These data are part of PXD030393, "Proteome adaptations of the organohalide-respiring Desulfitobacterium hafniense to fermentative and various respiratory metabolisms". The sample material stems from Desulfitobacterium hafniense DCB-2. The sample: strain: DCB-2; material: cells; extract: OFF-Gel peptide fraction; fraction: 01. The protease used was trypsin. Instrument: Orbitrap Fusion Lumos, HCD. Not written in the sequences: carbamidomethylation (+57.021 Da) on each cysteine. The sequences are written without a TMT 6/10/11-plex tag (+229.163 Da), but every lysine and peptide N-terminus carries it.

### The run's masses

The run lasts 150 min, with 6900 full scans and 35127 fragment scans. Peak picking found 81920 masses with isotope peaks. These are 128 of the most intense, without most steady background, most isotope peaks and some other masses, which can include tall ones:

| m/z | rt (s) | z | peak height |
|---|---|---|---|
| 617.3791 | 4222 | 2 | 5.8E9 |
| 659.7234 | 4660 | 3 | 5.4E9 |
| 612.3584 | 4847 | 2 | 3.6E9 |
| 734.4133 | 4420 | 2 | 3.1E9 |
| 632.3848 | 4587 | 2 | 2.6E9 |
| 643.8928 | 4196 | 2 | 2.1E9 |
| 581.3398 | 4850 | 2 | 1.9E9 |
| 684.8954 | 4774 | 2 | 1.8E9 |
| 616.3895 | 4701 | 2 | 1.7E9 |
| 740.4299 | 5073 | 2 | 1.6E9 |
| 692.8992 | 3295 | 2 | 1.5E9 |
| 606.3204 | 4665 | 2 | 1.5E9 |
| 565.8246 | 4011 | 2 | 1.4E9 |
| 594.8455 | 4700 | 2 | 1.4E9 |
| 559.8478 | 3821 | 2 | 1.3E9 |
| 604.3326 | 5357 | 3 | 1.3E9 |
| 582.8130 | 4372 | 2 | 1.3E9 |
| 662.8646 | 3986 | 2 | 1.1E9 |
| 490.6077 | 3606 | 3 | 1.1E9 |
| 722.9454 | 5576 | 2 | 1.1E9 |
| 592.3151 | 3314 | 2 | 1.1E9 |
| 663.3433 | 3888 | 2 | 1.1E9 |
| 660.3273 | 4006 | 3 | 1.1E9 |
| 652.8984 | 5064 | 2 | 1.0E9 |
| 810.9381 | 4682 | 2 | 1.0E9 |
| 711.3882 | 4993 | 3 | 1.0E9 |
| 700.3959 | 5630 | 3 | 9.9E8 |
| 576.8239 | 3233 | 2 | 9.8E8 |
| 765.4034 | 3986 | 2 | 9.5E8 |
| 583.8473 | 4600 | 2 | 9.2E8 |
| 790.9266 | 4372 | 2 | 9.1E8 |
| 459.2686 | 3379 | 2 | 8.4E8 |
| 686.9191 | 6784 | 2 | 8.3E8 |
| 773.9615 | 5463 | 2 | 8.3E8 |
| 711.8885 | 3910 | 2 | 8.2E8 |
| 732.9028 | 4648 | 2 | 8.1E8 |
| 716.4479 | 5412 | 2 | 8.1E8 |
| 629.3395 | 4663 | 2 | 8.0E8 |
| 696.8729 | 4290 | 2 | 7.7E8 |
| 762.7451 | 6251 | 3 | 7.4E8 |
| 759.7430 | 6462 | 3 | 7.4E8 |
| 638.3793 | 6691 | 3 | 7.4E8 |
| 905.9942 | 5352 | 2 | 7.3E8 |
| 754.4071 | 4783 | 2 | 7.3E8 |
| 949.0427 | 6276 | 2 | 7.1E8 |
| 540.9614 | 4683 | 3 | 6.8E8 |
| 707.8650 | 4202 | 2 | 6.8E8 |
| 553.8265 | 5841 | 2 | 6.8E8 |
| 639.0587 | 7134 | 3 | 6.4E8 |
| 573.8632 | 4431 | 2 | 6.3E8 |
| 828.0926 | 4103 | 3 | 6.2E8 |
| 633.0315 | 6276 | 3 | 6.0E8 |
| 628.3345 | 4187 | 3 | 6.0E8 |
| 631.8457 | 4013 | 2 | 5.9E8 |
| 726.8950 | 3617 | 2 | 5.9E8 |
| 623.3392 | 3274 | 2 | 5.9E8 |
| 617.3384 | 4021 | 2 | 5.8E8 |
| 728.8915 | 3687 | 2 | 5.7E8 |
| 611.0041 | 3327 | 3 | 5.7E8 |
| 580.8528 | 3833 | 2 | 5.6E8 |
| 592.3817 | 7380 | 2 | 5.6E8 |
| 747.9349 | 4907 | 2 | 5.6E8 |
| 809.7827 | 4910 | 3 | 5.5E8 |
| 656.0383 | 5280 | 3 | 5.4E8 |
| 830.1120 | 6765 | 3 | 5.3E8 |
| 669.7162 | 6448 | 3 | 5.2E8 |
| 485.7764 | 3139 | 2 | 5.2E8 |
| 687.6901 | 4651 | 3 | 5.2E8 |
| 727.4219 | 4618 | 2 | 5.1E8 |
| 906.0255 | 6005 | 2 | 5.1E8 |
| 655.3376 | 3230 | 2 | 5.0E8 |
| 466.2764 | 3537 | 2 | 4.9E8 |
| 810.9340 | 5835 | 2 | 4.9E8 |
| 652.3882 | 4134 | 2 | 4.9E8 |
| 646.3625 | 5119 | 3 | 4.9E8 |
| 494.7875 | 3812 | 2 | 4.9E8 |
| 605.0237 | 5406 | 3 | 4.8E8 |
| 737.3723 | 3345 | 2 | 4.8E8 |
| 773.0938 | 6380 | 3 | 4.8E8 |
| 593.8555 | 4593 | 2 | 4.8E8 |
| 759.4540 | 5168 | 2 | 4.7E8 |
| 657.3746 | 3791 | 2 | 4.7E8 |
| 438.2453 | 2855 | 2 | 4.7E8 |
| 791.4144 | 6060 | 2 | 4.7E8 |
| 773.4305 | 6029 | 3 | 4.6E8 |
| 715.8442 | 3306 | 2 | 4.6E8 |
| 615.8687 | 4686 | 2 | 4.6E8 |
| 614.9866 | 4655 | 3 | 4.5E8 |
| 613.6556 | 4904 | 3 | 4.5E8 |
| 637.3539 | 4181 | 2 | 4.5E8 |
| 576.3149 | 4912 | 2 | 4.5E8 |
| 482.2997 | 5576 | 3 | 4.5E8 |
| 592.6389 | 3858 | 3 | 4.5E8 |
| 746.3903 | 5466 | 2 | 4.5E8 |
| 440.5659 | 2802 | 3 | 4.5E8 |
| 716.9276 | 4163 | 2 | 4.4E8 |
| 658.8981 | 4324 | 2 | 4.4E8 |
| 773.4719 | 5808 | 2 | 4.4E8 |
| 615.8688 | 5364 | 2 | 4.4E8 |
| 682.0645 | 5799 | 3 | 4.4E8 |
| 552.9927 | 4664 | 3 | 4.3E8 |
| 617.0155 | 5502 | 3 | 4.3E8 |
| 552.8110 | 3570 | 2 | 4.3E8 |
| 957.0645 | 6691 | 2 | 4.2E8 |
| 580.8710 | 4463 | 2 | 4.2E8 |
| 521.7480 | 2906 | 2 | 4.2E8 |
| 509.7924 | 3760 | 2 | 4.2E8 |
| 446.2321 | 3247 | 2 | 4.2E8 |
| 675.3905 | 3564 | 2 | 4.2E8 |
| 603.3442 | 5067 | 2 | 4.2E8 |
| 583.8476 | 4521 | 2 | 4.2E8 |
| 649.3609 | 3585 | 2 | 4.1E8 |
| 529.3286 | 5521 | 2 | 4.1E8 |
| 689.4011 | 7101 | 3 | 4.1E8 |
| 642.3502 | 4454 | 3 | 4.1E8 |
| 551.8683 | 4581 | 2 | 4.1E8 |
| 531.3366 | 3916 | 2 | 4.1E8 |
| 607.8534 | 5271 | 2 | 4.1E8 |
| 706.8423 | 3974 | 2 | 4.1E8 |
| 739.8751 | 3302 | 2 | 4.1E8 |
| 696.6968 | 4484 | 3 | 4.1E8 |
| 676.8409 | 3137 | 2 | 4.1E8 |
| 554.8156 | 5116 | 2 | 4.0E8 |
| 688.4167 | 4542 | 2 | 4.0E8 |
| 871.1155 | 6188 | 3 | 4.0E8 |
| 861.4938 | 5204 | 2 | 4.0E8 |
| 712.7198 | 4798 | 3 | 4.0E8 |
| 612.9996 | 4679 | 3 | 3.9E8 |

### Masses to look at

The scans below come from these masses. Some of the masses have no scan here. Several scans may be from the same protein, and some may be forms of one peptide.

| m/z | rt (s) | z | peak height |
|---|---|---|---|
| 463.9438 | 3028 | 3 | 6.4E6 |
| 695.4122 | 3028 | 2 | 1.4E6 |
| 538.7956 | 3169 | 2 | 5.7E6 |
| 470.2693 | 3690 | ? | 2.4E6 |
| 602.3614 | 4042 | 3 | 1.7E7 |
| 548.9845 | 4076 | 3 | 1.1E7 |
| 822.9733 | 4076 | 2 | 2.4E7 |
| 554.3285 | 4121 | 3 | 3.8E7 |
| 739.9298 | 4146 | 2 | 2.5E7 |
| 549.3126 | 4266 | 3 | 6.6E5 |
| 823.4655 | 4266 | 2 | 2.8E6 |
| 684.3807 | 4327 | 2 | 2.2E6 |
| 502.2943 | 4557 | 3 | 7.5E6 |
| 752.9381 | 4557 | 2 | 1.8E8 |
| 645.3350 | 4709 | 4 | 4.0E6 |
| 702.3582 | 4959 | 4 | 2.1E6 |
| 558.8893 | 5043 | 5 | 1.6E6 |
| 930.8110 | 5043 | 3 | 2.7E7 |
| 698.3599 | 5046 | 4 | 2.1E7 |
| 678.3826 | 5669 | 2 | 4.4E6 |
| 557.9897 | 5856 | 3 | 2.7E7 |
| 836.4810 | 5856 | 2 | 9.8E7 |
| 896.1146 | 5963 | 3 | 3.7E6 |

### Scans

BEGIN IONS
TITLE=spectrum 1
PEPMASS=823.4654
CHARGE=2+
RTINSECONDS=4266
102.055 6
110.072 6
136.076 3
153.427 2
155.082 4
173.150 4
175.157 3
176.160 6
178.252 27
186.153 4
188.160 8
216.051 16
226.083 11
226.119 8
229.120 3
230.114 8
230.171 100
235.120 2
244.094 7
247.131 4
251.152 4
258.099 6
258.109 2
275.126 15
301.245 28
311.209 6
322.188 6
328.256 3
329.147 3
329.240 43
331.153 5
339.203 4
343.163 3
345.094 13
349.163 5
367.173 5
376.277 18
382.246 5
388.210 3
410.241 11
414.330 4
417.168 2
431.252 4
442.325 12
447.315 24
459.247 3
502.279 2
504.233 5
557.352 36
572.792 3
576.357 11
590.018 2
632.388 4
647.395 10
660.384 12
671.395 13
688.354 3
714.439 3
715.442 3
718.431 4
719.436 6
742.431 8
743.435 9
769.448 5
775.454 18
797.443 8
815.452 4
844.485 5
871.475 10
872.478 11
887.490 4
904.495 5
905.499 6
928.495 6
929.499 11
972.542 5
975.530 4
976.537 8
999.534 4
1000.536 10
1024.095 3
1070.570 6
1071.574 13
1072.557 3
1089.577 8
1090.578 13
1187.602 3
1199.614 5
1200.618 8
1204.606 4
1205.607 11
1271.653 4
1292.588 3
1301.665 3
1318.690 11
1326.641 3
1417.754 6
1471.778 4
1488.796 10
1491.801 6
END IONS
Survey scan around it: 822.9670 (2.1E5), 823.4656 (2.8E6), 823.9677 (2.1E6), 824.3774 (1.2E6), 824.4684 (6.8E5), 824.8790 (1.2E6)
Ion assignments:
102.06 imm E
230.17 intact tag
258.11 AQ[+0.9840]G internal
301.25 a1
329.15 AQ[+0.9840]GA internal
329.24 b1
343.16 IDN internal
376.28 y1
414.33 a2
442.33 b2
447.32 y2
557.35 b3
576.36 y3
647.40 y4
671.40 b4
714.44 a5
718.43 y5
742.43 b5
775.45 y6
871.48 b6
872.48 b6 iso1
904.50 y7
905.50 y7 iso1
928.50 b7
975.53 y8
999.53 b8
1070.57 b9
1071.57 y9-H2O
1072.56 y9-NH3
1089.58 y9
1199.61 b10
1200.62 b10 iso1
1204.61 y10
Best match: VIDNAQ[+0.9840]GAAEAK (very strong, 99%)

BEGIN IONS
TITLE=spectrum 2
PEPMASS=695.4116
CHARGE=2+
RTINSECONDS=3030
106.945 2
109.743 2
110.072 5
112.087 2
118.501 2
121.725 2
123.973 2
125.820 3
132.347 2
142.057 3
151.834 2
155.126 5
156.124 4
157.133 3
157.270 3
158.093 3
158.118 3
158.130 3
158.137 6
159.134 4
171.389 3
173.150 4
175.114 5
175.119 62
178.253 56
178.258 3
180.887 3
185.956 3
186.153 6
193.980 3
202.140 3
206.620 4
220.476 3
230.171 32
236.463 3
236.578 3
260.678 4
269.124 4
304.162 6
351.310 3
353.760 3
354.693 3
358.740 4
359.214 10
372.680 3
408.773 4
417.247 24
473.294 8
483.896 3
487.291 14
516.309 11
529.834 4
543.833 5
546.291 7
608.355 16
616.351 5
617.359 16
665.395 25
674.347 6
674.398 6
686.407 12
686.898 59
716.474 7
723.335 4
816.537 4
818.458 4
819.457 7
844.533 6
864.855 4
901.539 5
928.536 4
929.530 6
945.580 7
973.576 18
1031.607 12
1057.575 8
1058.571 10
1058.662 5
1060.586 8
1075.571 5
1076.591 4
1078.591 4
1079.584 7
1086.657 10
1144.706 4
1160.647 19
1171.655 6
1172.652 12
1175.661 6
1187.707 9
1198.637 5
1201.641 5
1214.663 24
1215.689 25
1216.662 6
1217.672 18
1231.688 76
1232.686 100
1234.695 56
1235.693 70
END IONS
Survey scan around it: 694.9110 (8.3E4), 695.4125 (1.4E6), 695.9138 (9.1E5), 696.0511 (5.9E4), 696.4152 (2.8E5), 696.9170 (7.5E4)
Ion assignments:
112.09 imm R-NH3
158.09 y1-NH3
175.12 y1
230.17 intact tag
304.16 y2
359.21 b1
417.25 y3
487.29 b4^2+
516.31 y6^2+
543.83 b5^2+
546.29 y4
608.36 b6^2+
674.35 y5
686.41 p-H2O^2+
686.90 p-NH3^2+
716.47 b2
816.54 a3
844.53 b3
945.58 a4
973.58 b4
1031.61 y6
1058.66 a5
1086.66 b5
Best match: EKQELER (very strong, 99%)

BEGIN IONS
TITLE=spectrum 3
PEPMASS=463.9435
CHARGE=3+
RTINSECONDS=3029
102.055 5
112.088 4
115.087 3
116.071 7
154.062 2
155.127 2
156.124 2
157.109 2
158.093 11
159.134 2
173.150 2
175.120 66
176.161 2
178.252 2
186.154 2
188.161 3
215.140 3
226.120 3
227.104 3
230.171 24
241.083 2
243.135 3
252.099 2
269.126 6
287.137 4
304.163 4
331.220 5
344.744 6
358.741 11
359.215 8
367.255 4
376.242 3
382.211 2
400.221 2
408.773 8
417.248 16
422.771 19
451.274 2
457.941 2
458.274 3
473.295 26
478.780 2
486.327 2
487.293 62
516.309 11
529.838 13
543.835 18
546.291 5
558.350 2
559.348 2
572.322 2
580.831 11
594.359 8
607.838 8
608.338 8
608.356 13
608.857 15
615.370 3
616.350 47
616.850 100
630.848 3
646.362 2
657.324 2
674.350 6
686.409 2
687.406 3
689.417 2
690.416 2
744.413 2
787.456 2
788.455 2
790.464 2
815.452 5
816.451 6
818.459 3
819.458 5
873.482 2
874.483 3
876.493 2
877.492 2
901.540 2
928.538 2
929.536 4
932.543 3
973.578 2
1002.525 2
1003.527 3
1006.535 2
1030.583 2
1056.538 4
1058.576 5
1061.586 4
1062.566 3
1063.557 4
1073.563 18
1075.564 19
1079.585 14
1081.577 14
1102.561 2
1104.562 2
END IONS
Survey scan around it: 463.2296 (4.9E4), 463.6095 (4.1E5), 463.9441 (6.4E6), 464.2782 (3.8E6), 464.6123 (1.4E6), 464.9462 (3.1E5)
Same neutral mass as scan 2, at another charge and at about the same time. Shared peaks include scan 2's b5^2+, b6^2+, y1, y2, y3, y4, y5 and y6^2+.
Ion assignments:
102.06 imm E
112.09 imm R-NH3
157.11 y1-H2O
158.09 y1-NH3
175.12 y1
230.17 intact tag
287.14 y2-NH3
304.16 y2
331.22 a1
358.74 b2^2+
359.22 b1
400.22 y3-NH3
417.25 y3
422.77 b3^2+
457.94 p-H2O^3+
458.27 p-NH3^3+
478.78 b4-NH3^2+
487.29 b4^2+
516.31 y6^2+
543.84 b5^2+
546.29 y4
608.36 b6^2+
608.86 b6^2+ iso1
615.37 KQE internal
657.32 y5-NH3
674.35 y5
973.58 b4
Best match: EKQELER (very strong, 99%)

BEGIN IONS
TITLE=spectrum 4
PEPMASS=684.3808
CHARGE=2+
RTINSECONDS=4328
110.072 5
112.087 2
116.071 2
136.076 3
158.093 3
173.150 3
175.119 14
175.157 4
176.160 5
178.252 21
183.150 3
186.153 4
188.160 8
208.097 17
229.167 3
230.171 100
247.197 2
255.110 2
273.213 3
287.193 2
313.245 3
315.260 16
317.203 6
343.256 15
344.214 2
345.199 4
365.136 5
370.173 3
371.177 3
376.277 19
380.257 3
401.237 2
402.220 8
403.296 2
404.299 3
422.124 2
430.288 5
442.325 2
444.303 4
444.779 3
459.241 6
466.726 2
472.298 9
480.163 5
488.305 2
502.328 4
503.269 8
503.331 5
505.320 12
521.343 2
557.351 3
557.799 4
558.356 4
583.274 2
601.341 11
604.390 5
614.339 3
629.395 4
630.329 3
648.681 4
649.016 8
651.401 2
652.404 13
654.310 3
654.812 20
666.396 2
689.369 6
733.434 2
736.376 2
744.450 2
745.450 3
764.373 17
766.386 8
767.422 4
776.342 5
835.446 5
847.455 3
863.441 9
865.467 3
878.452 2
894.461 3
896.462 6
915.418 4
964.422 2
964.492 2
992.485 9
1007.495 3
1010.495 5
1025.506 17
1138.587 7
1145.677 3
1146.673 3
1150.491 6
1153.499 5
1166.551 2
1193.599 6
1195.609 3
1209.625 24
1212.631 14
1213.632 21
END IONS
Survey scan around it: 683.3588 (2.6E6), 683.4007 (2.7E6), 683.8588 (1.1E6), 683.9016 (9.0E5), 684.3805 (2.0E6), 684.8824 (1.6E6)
Ion assignments:
230.17 intact tag
315.26 a1
343.26 b1
376.28 y1
422.12 EEM[+31.9898] internal
444.30 a2
472.30 b2
505.32 y2
601.34 b3
604.39 y3
736.38 a4
764.37 b4
767.42 y4
835.45 a5
863.44 b5
878.45 y5-H2O
896.46 y5
964.49 a6
992.49 b6
1007.50 y6-H2O
1025.51 y6
Best match: IEEM[+31.9898]VEK (strong, 90%)

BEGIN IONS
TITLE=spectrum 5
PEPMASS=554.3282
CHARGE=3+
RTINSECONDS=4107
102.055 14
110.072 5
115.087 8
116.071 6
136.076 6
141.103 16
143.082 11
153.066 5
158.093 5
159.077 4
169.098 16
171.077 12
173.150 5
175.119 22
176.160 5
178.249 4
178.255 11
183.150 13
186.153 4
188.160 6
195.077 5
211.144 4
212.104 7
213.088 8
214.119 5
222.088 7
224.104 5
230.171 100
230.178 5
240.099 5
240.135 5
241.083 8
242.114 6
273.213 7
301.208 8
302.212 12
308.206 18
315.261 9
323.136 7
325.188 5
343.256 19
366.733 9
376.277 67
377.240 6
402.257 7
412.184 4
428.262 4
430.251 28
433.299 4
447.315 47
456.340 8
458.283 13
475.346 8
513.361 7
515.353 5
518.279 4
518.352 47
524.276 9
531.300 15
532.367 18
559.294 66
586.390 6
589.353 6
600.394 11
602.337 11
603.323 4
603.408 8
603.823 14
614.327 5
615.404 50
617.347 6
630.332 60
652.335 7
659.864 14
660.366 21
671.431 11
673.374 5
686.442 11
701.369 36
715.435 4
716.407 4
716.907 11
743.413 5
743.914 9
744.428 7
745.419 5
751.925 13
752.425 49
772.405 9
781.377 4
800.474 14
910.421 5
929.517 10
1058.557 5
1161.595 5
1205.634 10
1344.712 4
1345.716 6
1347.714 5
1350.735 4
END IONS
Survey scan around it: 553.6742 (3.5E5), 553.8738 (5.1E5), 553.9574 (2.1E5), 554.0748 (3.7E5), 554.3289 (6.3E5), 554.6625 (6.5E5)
Ion assignments:
102.06 imm E
158.09 y1-NH3
175.12 y1
230.17 intact tag
302.21 y3^2+
315.26 a1
343.26 b1
366.73 y4^2+
456.34 b2
513.36 b3
515.35 y2-NH3
531.30 y7^2+
586.39 y3-NH3
600.39 b4
603.32 y9^2+
659.86 y10^2+
660.37 y10^2+ iso1
671.43 b5
715.44 y4-NH3
800.47 b6
929.52 b7
1058.56 b8
1205.63 y9
Best match: LIGSAEEEAKR (very strong, 99%)

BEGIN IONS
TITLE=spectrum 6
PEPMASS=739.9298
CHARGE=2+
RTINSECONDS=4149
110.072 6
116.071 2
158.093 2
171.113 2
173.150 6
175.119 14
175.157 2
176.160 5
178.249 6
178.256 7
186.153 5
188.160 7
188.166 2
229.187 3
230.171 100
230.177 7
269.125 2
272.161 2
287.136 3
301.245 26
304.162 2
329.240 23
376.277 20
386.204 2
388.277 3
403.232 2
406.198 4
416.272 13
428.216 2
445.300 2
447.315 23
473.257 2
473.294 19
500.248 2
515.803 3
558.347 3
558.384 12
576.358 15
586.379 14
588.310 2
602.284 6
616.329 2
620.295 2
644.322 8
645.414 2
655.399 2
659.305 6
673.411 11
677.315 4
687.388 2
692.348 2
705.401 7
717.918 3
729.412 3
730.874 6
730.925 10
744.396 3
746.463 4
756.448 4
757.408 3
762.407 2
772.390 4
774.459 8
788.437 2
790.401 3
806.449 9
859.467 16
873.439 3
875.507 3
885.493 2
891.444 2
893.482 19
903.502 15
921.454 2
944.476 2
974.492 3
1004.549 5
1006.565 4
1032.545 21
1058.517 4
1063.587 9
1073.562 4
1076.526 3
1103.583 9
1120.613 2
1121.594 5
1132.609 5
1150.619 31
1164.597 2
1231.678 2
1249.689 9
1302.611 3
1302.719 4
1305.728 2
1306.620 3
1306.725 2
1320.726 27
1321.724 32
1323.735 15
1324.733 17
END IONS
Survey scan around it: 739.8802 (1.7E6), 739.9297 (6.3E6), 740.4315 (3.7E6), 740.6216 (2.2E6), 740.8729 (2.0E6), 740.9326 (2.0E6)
Ion assignments:
171.11 GL internal
230.17 intact tag
301.25 a1
329.24 b1
376.28 y1
388.28 a2
416.27 b2
445.30 a3
447.32 y2
473.29 b3
558.35 y3-H2O
558.38 a4
576.36 y3
586.38 b4
645.41 a5
655.40 b5-H2O
673.41 b5
687.39 y4-H2O
705.40 y4
730.93 p-H2O^2+
746.46 a6
756.45 b6-H2O
774.46 b6
788.44 y5-H2O
806.45 y5
875.51 a7
885.49 b7-H2O
893.48 y6
903.50 b7
1004.55 a8
1006.57 y7
1032.55 b8
1063.59 y8
1103.58 b9
1132.61 y9-H2O
1150.62 y9
Best match: VSGLSTEEAK (very strong, 99%)

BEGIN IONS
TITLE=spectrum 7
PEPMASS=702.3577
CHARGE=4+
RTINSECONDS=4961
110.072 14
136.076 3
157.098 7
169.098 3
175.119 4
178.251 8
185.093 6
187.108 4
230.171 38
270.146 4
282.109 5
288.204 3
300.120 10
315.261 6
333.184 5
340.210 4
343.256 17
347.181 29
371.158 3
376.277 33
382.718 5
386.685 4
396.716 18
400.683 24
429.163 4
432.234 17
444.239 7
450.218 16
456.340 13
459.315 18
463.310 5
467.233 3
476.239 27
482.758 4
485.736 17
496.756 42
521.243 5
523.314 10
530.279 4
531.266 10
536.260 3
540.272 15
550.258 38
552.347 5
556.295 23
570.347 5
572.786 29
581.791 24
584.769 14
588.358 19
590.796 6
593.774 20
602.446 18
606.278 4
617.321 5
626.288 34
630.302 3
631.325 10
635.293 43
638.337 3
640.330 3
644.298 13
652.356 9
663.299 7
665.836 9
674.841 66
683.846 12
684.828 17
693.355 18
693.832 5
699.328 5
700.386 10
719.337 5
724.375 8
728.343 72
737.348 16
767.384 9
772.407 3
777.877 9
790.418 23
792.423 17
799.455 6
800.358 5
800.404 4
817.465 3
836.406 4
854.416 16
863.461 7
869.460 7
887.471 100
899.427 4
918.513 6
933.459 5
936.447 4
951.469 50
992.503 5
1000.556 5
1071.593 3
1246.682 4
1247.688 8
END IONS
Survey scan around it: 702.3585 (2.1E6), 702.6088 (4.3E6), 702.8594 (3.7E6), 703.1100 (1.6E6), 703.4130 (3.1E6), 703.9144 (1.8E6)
Ion assignments: no ion series assigned
Best match: no confident match

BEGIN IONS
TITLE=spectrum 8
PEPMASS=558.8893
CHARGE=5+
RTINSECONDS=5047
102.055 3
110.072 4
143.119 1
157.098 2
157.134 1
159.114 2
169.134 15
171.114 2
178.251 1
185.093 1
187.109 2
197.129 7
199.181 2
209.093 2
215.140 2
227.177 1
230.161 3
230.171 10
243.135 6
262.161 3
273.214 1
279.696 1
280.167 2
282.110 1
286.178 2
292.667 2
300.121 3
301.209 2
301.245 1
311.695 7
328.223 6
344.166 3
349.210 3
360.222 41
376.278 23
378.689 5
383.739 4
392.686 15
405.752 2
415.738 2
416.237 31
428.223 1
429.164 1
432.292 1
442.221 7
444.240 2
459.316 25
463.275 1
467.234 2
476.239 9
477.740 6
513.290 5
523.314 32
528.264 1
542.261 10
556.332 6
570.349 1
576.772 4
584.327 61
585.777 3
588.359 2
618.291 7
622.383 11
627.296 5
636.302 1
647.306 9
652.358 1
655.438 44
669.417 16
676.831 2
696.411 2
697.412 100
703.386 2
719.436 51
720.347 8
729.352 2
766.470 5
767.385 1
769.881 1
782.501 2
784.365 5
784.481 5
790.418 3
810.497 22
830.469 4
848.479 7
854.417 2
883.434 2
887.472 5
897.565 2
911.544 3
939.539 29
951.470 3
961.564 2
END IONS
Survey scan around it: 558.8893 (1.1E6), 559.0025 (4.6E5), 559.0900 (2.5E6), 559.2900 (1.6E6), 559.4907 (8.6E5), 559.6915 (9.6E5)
Ion assignments:
102.06 imm E
110.07 imm H
230.16 y2-CH4SO^2+
230.17 intact tag
262.16 y2^2+
282.11 PSD-H2O internal
286.18 VSV internal
300.12 PSD internal
376.28 y1
392.69 b5^2+
429.16 PSDE internal
442.22 b6^2+
444.24 y6-CH4SO^2+
459.32 y2-CH4SO
467.23 y6-H2O^2+
476.24 y6^2+
477.74 b7^2+
523.31 y2
542.26 b8^2+
576.77 b9-H2O^2+
585.78 b9^2+
588.36 y3-CH4SO
627.30 b10-H2O^2+
636.30 b10^2+
647.31 b4
652.36 y3
676.83 b11-H2O^2+
703.39 y4-CH4SO
720.35 b12-H2O^2+
729.35 b12^2+
767.39 y4
769.88 b13-H2O^2+
784.37 b5
790.42 y5-CH4SO
854.42 y5
883.43 b6
887.47 y6-CH4SO
951.47 y6
Best match: CAADHVAESTVSVVALPSDEM[+15.9949]K (very strong, 99%)

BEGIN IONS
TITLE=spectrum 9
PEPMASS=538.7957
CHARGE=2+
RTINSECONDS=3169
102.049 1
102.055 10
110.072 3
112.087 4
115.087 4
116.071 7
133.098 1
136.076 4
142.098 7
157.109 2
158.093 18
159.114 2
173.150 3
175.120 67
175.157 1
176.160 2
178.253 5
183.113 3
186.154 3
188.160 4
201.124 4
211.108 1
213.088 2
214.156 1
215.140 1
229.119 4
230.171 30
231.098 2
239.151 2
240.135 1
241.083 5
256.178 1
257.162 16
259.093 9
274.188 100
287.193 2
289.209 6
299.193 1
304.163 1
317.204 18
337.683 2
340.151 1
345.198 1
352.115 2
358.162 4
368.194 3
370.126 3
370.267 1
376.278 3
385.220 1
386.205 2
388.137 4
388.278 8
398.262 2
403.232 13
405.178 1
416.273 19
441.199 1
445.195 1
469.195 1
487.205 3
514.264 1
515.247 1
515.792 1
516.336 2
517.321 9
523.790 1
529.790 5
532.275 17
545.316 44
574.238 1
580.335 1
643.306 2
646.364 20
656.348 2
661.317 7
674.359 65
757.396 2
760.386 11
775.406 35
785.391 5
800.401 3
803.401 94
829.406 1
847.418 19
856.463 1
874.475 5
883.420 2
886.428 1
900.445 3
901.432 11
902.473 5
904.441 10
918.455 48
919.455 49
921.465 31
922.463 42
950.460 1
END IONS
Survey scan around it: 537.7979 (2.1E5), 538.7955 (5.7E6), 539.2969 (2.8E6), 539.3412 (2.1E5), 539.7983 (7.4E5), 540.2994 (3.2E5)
Ion assignments:
102.06 imm E
112.09 imm R-NH3
157.11 y1-H2O
158.09 y1-NH3
175.12 y1
201.12 VE-CO internal
211.11 VE-H2O internal
229.12 VE internal
230.17 intact tag
231.10 EE-CO internal
241.08 EE-H2O internal
256.18 y2-H2O
257.16 y2-NH3
259.09 EE internal
274.19 y2
289.21 a1
317.20 b1
340.15 VEE-H2O internal
358.16 VEE internal
370.13 EEE-H2O internal
385.22 y3-H2O
386.21 y3-NH3
388.14 EEE internal
388.28 a2
398.26 b2-H2O
403.23 y3
416.27 b2
487.21 VEEE internal
514.26 y4-H2O
515.25 y4-NH3
517.32 a3
529.79 p-H2O^2+
532.28 y4
545.32 b3
643.31 y5-H2O
646.36 a4
656.35 b4-H2O
661.32 y5
674.36 b4
760.39 y6
775.41 a5
785.39 b5-H2O
803.40 b5
874.48 a6
902.47 b6
Best match: SVEEEVR (very strong, 99%)

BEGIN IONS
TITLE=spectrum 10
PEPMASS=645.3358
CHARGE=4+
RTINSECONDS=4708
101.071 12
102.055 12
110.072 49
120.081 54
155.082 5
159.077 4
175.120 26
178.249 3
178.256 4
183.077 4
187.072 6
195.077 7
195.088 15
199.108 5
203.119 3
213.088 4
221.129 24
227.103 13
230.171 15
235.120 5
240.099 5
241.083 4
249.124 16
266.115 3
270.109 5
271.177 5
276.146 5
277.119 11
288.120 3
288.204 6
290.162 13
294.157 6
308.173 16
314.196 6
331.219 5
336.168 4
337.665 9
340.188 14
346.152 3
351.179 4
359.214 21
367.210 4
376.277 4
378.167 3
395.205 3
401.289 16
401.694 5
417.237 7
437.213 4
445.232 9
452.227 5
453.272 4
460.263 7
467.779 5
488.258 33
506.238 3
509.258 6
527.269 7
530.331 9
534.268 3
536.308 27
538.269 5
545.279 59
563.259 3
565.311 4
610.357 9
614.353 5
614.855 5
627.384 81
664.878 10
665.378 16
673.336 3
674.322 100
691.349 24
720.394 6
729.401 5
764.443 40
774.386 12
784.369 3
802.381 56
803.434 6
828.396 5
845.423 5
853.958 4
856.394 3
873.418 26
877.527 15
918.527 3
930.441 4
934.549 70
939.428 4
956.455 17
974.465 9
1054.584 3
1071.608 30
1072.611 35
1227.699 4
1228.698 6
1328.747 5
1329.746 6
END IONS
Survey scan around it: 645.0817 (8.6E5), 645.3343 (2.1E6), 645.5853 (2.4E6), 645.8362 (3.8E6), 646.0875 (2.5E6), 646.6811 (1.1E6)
Ion assignments:
101.07 imm Q
102.06 imm E
110.07 imm H
120.08 imm F
159.08 TG internal
175.12 y1
187.07 EG internal
195.09 HG internal
199.11 PE-CO internal
221.13 TF-CO internal
227.10 PE internal
230.17 intact tag
235.12 HP internal
249.12 TF internal
270.11 ETG-H2O internal
271.18 y2-NH3
277.12 FE internal
288.12 ETG internal
288.20 y2
294.16 GVH internal
308.17 HGL internal
314.20 y5^2+
331.22 a1
340.19 PEI internal
351.18 GVHG internal
359.21 b1
378.17 TFE internal
395.21 TGVH internal
401.29 y3
445.23 HGLH internal
453.27 PEII internal
460.26 a2
467.78 y8^2+
488.26 b2
527.27 b3-H2O
530.33 y4
536.31 y9^2+
545.28 b3
610.36 y5-NH3
614.35 y11^2+
614.86 y11^2+ iso1
627.38 y5
664.88 y12^2+
665.38 y12^2+ iso1
674.32 b4
720.39 y13-H2O^2+
729.40 y13^2+
764.44 y6
774.39 a5
784.37 b5-H2O
802.38 b5
845.42 a6
856.39 b6-NH3
873.42 b6
877.53 y7
934.55 y8
956.46 b7-H2O
974.47 b7
1054.58 y9-NH3
1071.61 y9
1072.61 y9 iso1
1227.70 y11
1228.70 y11 iso1
1328.75 y12
1329.75 y12 iso1
Best match: EEGEQATFETGVHGLHPEIIR (very strong, 99%)

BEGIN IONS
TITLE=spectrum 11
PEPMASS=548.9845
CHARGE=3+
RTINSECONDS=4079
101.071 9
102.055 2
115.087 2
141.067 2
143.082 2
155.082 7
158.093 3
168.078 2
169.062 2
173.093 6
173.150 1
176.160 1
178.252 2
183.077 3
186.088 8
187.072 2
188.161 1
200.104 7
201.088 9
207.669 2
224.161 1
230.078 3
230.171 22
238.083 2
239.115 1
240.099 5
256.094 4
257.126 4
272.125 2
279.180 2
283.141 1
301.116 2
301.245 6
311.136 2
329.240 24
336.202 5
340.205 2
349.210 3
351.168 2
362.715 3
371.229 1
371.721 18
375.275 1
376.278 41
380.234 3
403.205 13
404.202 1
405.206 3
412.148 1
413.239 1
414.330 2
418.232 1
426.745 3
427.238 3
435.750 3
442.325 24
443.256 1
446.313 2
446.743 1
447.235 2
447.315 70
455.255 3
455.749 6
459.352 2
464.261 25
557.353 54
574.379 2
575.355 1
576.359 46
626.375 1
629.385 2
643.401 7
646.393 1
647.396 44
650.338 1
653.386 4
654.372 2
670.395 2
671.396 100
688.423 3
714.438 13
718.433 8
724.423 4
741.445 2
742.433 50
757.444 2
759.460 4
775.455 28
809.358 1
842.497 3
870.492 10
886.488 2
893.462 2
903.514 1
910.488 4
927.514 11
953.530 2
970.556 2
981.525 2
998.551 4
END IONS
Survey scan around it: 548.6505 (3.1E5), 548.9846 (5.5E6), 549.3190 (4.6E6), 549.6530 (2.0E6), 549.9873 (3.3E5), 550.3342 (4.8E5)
Compared with scan 1, the neutral mass is about 0.98 Da lighter. Shared peaks include that scan's b4, b5, y1, y2, y3, y4, y5 and y6. Moved by the same mass: scan 1's b6 to 870.49, b7 to 927.51, b8 to 998.55, y7 to 903.51.
Ion assignments:
101.07 imm Q
102.06 imm E
115.09 AA-CO internal
143.08 AA internal
158.09 NA-CO internal
173.09 AE-CO internal
183.08 AE-H2O internal
186.09 NA internal
200.10 AQ internal
201.09 AE internal
224.16 y2^2+
230.08 DN internal
230.17 intact tag
257.13 AQG internal
272.13 AAE internal
301.12 DNA internal
301.25 a1
329.24 b1
376.28 y1
414.33 a2
442.33 b2
443.26 y7-H2O^2+
447.32 y2
557.35 b3
576.36 y3
629.39 y4-H2O
643.40 a4
647.40 y4
650.34 y11-NH3^2+
653.39 b4-H2O
654.37 b4-NH3
671.40 b4
714.44 a5
718.43 y5
724.42 b5-H2O
742.43 b5
757.44 y6-H2O
775.46 y6
842.50 a6
870.49 b6
886.49 y7-NH3
903.51 y7
910.49 b7-NH3
927.51 b7
970.56 a8
981.53 b8-NH3
998.55 b8
Best match: VIDNAQGAAEAK (very strong, 99%)

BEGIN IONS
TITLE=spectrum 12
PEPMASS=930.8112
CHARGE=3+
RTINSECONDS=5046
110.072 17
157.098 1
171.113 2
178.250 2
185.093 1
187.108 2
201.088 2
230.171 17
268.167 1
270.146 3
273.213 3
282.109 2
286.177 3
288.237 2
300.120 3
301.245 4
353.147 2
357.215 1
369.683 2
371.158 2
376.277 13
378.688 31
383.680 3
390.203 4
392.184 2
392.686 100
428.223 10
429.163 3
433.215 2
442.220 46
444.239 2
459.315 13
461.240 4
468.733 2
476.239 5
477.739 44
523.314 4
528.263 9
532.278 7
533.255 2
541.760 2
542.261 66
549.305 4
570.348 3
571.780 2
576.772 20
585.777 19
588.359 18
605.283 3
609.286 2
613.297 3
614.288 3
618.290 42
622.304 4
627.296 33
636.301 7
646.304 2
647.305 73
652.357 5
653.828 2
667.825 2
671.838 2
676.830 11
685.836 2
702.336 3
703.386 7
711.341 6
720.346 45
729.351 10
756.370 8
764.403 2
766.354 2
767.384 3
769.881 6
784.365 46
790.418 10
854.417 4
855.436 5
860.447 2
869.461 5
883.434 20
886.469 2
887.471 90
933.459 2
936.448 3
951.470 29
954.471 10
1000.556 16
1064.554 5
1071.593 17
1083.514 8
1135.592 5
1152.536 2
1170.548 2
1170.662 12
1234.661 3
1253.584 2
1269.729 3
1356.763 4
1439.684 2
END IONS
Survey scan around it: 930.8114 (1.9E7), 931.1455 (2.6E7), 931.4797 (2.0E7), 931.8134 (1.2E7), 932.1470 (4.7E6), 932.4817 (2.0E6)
Same neutral mass as scan 8, at another charge and at about the same time. Recurring here: that scan's b12^2+, y1, y2, y3, y4, y5, y6 and y6^2+.
Ion assignments:
110.07 imm H
157.10 PS-CO internal
171.11 VA internal
185.09 PS internal
187.11 VS internal
201.09 AE internal
230.17 intact tag
268.17 VSV-H2O internal
282.11 PSD-H2O internal
286.18 VSV internal
300.12 PSD internal
357.22 SVVA internal
376.28 y1
383.68 b5-H2O^2+
390.20 b1
392.69 b5^2+
429.16 PSDE internal
433.22 b6-H2O^2+
442.22 b6^2+
444.24 y6-CH4SO^2+
459.32 y2-CH4SO
461.24 b2
468.73 b7-H2O^2+
476.24 y6^2+
477.74 b7^2+
523.31 y2
532.28 b3
533.26 b8-H2O^2+
542.26 b8^2+
576.77 b9-H2O^2+
585.78 b9^2+
588.36 y3-CH4SO
627.30 b10-H2O^2+
636.30 b10^2+
647.31 b4
652.36 y3
676.83 b11-H2O^2+
685.84 b11^2+
703.39 y4-CH4SO
720.35 b12-H2O^2+
729.35 b12^2+
756.37 a5
766.35 b5-H2O
767.38 y4
769.88 b13-H2O^2+
784.37 b5
790.42 y5-CH4SO
854.42 y5
855.44 a6
883.43 b6
887.47 y6-CH4SO
933.46 y6-H2O
951.47 y6
954.47 b7
1000.56 y7-CH4SO
1064.55 y7
1071.59 y8-CH4SO
1083.51 b8
1135.59 y8
1152.54 b9-H2O
1170.55 b9
1170.66 y9-CH4SO
1234.66 y9
1253.58 b10-H2O
1269.73 y10-CH4SO
1356.76 y11-CH4SO
1439.68 b12-H2O
Best match: CAADHVAESTVSVVALPSDEM[+15.9949]K (very strong, 99%)

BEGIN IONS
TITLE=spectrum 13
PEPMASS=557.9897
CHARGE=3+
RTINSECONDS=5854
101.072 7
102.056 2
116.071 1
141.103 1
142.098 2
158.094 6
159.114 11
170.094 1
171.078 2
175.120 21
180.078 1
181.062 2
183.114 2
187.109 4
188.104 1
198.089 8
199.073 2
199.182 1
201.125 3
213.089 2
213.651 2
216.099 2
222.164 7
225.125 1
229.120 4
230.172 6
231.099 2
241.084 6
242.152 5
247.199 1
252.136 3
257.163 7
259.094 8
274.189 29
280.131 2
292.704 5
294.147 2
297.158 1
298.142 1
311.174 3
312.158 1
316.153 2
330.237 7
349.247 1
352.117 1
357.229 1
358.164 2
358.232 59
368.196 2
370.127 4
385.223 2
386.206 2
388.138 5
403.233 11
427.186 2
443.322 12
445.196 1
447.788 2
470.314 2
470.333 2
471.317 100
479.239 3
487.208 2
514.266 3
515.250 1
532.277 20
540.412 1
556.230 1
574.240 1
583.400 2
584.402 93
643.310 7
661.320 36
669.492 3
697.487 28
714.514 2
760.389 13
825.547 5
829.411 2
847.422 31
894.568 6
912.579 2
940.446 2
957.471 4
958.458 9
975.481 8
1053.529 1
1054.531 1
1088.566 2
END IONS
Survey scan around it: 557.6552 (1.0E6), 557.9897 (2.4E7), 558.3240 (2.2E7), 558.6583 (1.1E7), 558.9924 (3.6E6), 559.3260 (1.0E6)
Compared with scan 9, this peptide measures about 595.37 Da heavier. The peaks in common include that scan's y1, y2, y3, y4, y5 and y6. Shifted by that mass: that scan's b1 to 912.58 (b6 here).
Ion assignments:
101.07 imm Q
102.06 imm E
158.09 y1-NH3
159.11 SV-CO internal
175.12 y1
187.11 SV internal
188.10 QS-CO internal
198.09 QS-H2O internal
201.13 VE-CO internal
216.10 QS internal
229.12 VE internal
230.17 intact tag
231.10 EE-CO internal
241.08 EE-H2O internal
242.15 LQ internal
257.16 y2-NH3
259.09 EE internal
274.19 y2
298.14 SVE-H2O internal
316.15 SVE internal
330.24 a1
358.16 VEE internal
358.23 b1
370.13 EEE-H2O internal
385.22 y3-H2O
386.21 y3-NH3
388.14 EEE internal
403.23 y3
443.32 a2
445.20 SVEE internal
471.32 b2
479.24 y8-H2O^2+
487.21 VEEE internal
514.27 y4-H2O
515.25 y4-NH3
532.28 y4
584.40 b3
643.31 y5-H2O
661.32 y5
669.49 a4
697.49 b4
760.39 y6
825.55 b5
829.41 y7-H2O
847.42 y7
894.57 b6-H2O
912.58 b6
957.47 y8-H2O
958.46 y8-NH3
975.48 y8
1088.57 y9
Best match: QILLQSVEEEVR (very strong, 99%)

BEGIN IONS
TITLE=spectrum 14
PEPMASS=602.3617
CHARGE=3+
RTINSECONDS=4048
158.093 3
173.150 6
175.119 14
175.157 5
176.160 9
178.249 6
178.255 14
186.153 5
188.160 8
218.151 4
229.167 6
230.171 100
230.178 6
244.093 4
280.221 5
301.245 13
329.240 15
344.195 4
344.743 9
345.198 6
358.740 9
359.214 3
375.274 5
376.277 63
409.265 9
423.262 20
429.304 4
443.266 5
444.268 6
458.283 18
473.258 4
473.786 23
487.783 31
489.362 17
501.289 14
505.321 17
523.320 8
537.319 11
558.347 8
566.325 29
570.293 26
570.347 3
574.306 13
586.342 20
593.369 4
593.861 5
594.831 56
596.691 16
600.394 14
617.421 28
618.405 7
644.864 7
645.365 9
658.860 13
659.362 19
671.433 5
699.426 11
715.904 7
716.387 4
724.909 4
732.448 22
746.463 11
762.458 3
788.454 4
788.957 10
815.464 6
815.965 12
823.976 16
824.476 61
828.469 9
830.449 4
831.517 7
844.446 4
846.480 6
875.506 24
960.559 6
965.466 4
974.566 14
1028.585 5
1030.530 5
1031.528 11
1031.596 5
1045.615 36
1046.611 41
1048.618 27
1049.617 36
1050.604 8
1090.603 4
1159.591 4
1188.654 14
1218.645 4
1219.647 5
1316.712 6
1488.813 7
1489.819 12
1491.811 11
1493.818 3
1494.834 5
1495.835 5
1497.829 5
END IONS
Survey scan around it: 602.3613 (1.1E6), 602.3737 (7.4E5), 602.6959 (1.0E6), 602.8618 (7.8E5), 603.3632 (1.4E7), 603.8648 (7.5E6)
Ion assignments:
230.17 intact tag
358.74 b2^2+
376.28 y1
423.26 b3^2+
487.78 b4^2+
489.36 y2
537.32 b5^2+
594.83 b6^2+
596.69 p-NH3^3+
600.39 y3-NH3
617.42 y3
658.86 b7^2+
659.36 b7^2+ iso1
732.45 y4
831.52 y5
960.56 y6
974.57 b4
1188.65 b6
1218.65 y8
1219.65 y8 iso1
1316.71 b7
Best match: KEEEVDQLK (very strong, 99%)

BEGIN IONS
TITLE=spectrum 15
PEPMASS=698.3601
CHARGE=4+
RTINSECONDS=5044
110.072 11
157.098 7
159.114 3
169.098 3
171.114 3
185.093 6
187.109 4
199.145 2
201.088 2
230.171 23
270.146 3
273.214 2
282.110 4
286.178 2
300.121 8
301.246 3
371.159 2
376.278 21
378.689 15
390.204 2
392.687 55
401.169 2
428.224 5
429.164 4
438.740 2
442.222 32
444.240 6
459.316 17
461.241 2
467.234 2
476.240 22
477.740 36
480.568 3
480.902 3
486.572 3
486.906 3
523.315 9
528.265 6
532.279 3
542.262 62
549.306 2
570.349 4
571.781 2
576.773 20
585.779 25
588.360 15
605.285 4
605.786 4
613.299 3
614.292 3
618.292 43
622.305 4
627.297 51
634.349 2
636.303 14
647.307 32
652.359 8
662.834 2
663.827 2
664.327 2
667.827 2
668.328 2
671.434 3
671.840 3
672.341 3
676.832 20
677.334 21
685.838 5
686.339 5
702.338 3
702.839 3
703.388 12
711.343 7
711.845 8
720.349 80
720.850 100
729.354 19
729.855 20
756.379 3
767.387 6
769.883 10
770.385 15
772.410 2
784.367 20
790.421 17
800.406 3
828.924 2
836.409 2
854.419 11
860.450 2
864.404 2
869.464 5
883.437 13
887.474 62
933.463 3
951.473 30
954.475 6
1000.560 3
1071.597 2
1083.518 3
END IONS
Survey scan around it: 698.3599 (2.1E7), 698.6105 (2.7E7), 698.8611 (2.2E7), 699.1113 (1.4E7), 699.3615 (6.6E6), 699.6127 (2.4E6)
Same neutral mass as scan 12, in a different charge state and at about the same time. Shared peaks include that scan's b12^2+, y1, y2, y3, y4, y5, y6 and y6^2+.
Ion assignments:
110.07 imm H
157.10 PS-CO internal
159.11 VS-CO internal
169.10 VS-H2O internal
171.11 VA internal
185.09 PS internal
187.11 VS internal
199.15 VV internal
201.09 AE internal
230.17 intact tag
282.11 PSD-H2O internal
286.18 VSV internal
300.12 PSD internal
376.28 y1
390.20 b1
392.69 b5^2+
429.16 PSDE internal
442.22 b6^2+
444.24 y6-CH4SO^2+
459.32 y2-CH4SO
461.24 b2
467.23 y6-H2O^2+
476.24 y6^2+
477.74 b7^2+
523.32 y2
532.28 b3
542.26 b8^2+
576.77 b9-H2O^2+
585.78 b9^2+
588.36 y3-CH4SO
627.30 b10-H2O^2+
634.35 y3-H2O
636.30 b10^2+
647.31 b4
652.36 y3
676.83 b11-H2O^2+
677.33 b11-H2O^2+ iso1
685.84 b11^2+
686.34 b11^2+ iso1
703.39 y4-CH4SO
720.35 b12-H2O^2+
720.85 b12-H2O^2+ iso1
729.35 b12^2+
729.86 b12^2+ iso1
767.39 y4
769.88 b13-H2O^2+
770.39 b13-H2O^2+ iso1
784.37 b5
790.42 y5-CH4SO
836.41 y5-H2O
854.42 y5
883.44 b6
887.47 y6-CH4SO
933.46 y6-H2O
951.47 y6
954.48 b7
1000.56 y7-CH4SO
1071.60 y8-CH4SO
1083.52 b8
Best match: CAADHVAESTVSVVALPSDEM[+15.9949]K (very strong, 99%)

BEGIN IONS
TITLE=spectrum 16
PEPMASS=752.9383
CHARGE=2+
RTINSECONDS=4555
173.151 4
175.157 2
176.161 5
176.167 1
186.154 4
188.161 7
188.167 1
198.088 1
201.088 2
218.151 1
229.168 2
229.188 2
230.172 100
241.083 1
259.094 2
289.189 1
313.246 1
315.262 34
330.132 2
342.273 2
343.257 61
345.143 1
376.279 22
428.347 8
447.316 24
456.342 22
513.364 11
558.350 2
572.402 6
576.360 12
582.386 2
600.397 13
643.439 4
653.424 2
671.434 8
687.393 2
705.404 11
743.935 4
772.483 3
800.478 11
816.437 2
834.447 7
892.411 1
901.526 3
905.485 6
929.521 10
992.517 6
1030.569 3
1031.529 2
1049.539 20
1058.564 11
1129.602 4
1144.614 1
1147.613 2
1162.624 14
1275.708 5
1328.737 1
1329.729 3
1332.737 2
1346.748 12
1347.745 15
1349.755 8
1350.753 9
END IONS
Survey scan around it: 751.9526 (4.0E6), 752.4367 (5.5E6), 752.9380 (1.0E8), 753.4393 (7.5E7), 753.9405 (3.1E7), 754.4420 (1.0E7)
Compared with scan 5, the neutral mass is about 156.10 Da lighter. The peaks in common include scan 5's b1, b2, b3, b4, b5, b6, b7 and b8. Moved by the same mass: scan 5's y9 to 1049.54 (y8 here).
Ion assignments:
201.09 AE internal
230.17 intact tag
241.08 EE-H2O internal
259.09 EE internal
315.26 a1
330.13 AEE internal
343.26 b1
345.14 GSAE internal
376.28 y1
428.35 a2
447.32 y2
456.34 b2
513.36 b3
558.35 y3-H2O
572.40 a4
576.36 y3
582.39 b4-H2O
600.40 b4
643.44 a5
653.42 b5-H2O
671.43 b5
687.39 y4-H2O
705.40 y4
743.94 p-H2O^2+
772.48 a6
800.48 b6
816.44 y5-H2O
834.45 y5
901.53 a7
905.49 y6
929.52 b7
992.52 y7
1030.57 a8
1031.53 y8-H2O
1049.54 y8
1058.56 b8
1129.60 b9
1144.61 y9-H2O
1162.62 y9
Best match: LIGSAEEEAK (very strong, 99%)

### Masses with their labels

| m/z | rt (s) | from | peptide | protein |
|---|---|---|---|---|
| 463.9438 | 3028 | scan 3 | EKQELER | rny |
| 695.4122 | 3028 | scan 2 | EKQELER | rny |
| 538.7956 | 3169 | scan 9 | SVEEEVR | rny |
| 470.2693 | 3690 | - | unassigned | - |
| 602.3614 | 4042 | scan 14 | KEEEVDQLK | rny |
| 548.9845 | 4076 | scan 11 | VIDNAQGAAEAK | rny |
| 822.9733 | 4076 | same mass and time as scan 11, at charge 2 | VIDNAQGAAEAK | rny |
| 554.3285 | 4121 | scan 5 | LIGSAEEEAKR | rny |
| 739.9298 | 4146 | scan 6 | VSGLSTEEAK | rny |
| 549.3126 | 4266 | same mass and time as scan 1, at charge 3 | VIDNAQ[+0.9840]GAAEAK | rny |
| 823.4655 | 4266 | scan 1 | VIDNAQ[+0.9840]GAAEAK | rny |
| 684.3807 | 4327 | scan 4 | IEEM[+31.9898]VEK | rny |
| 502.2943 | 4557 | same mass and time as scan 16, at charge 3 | LIGSAEEEAK | rny |
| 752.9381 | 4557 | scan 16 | LIGSAEEEAK | rny |
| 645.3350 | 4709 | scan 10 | EEGEQATFETGVHGLHPEIIR | rny |
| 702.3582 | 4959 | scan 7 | unassigned | - |
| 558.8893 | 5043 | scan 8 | CAADHVAESTVSVVALPSDEM[+15.9949]K | rny |
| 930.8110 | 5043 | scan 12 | CAADHVAESTVSVVALPSDEM[+15.9949]K | rny |
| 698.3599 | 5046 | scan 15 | CAADHVAESTVSVVALPSDEM[+15.9949]K | rny |
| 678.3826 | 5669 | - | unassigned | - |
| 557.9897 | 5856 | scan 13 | QILLQSVEEEVR | rny |
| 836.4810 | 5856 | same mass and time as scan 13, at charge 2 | QILLQSVEEEVR | rny |
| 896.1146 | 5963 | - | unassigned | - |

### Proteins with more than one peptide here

- Scans 1, 2, 3, 4, 5, 6, 8, 9, 10, 11, 12, 13, 14, 15 and 16: 11 peptides of Ribonuclease Y (rny, Q24W62). These scans cover residues 43-65, 126-134, 144-172, 205-226, 288-294 and 305-325 of its 524 residues.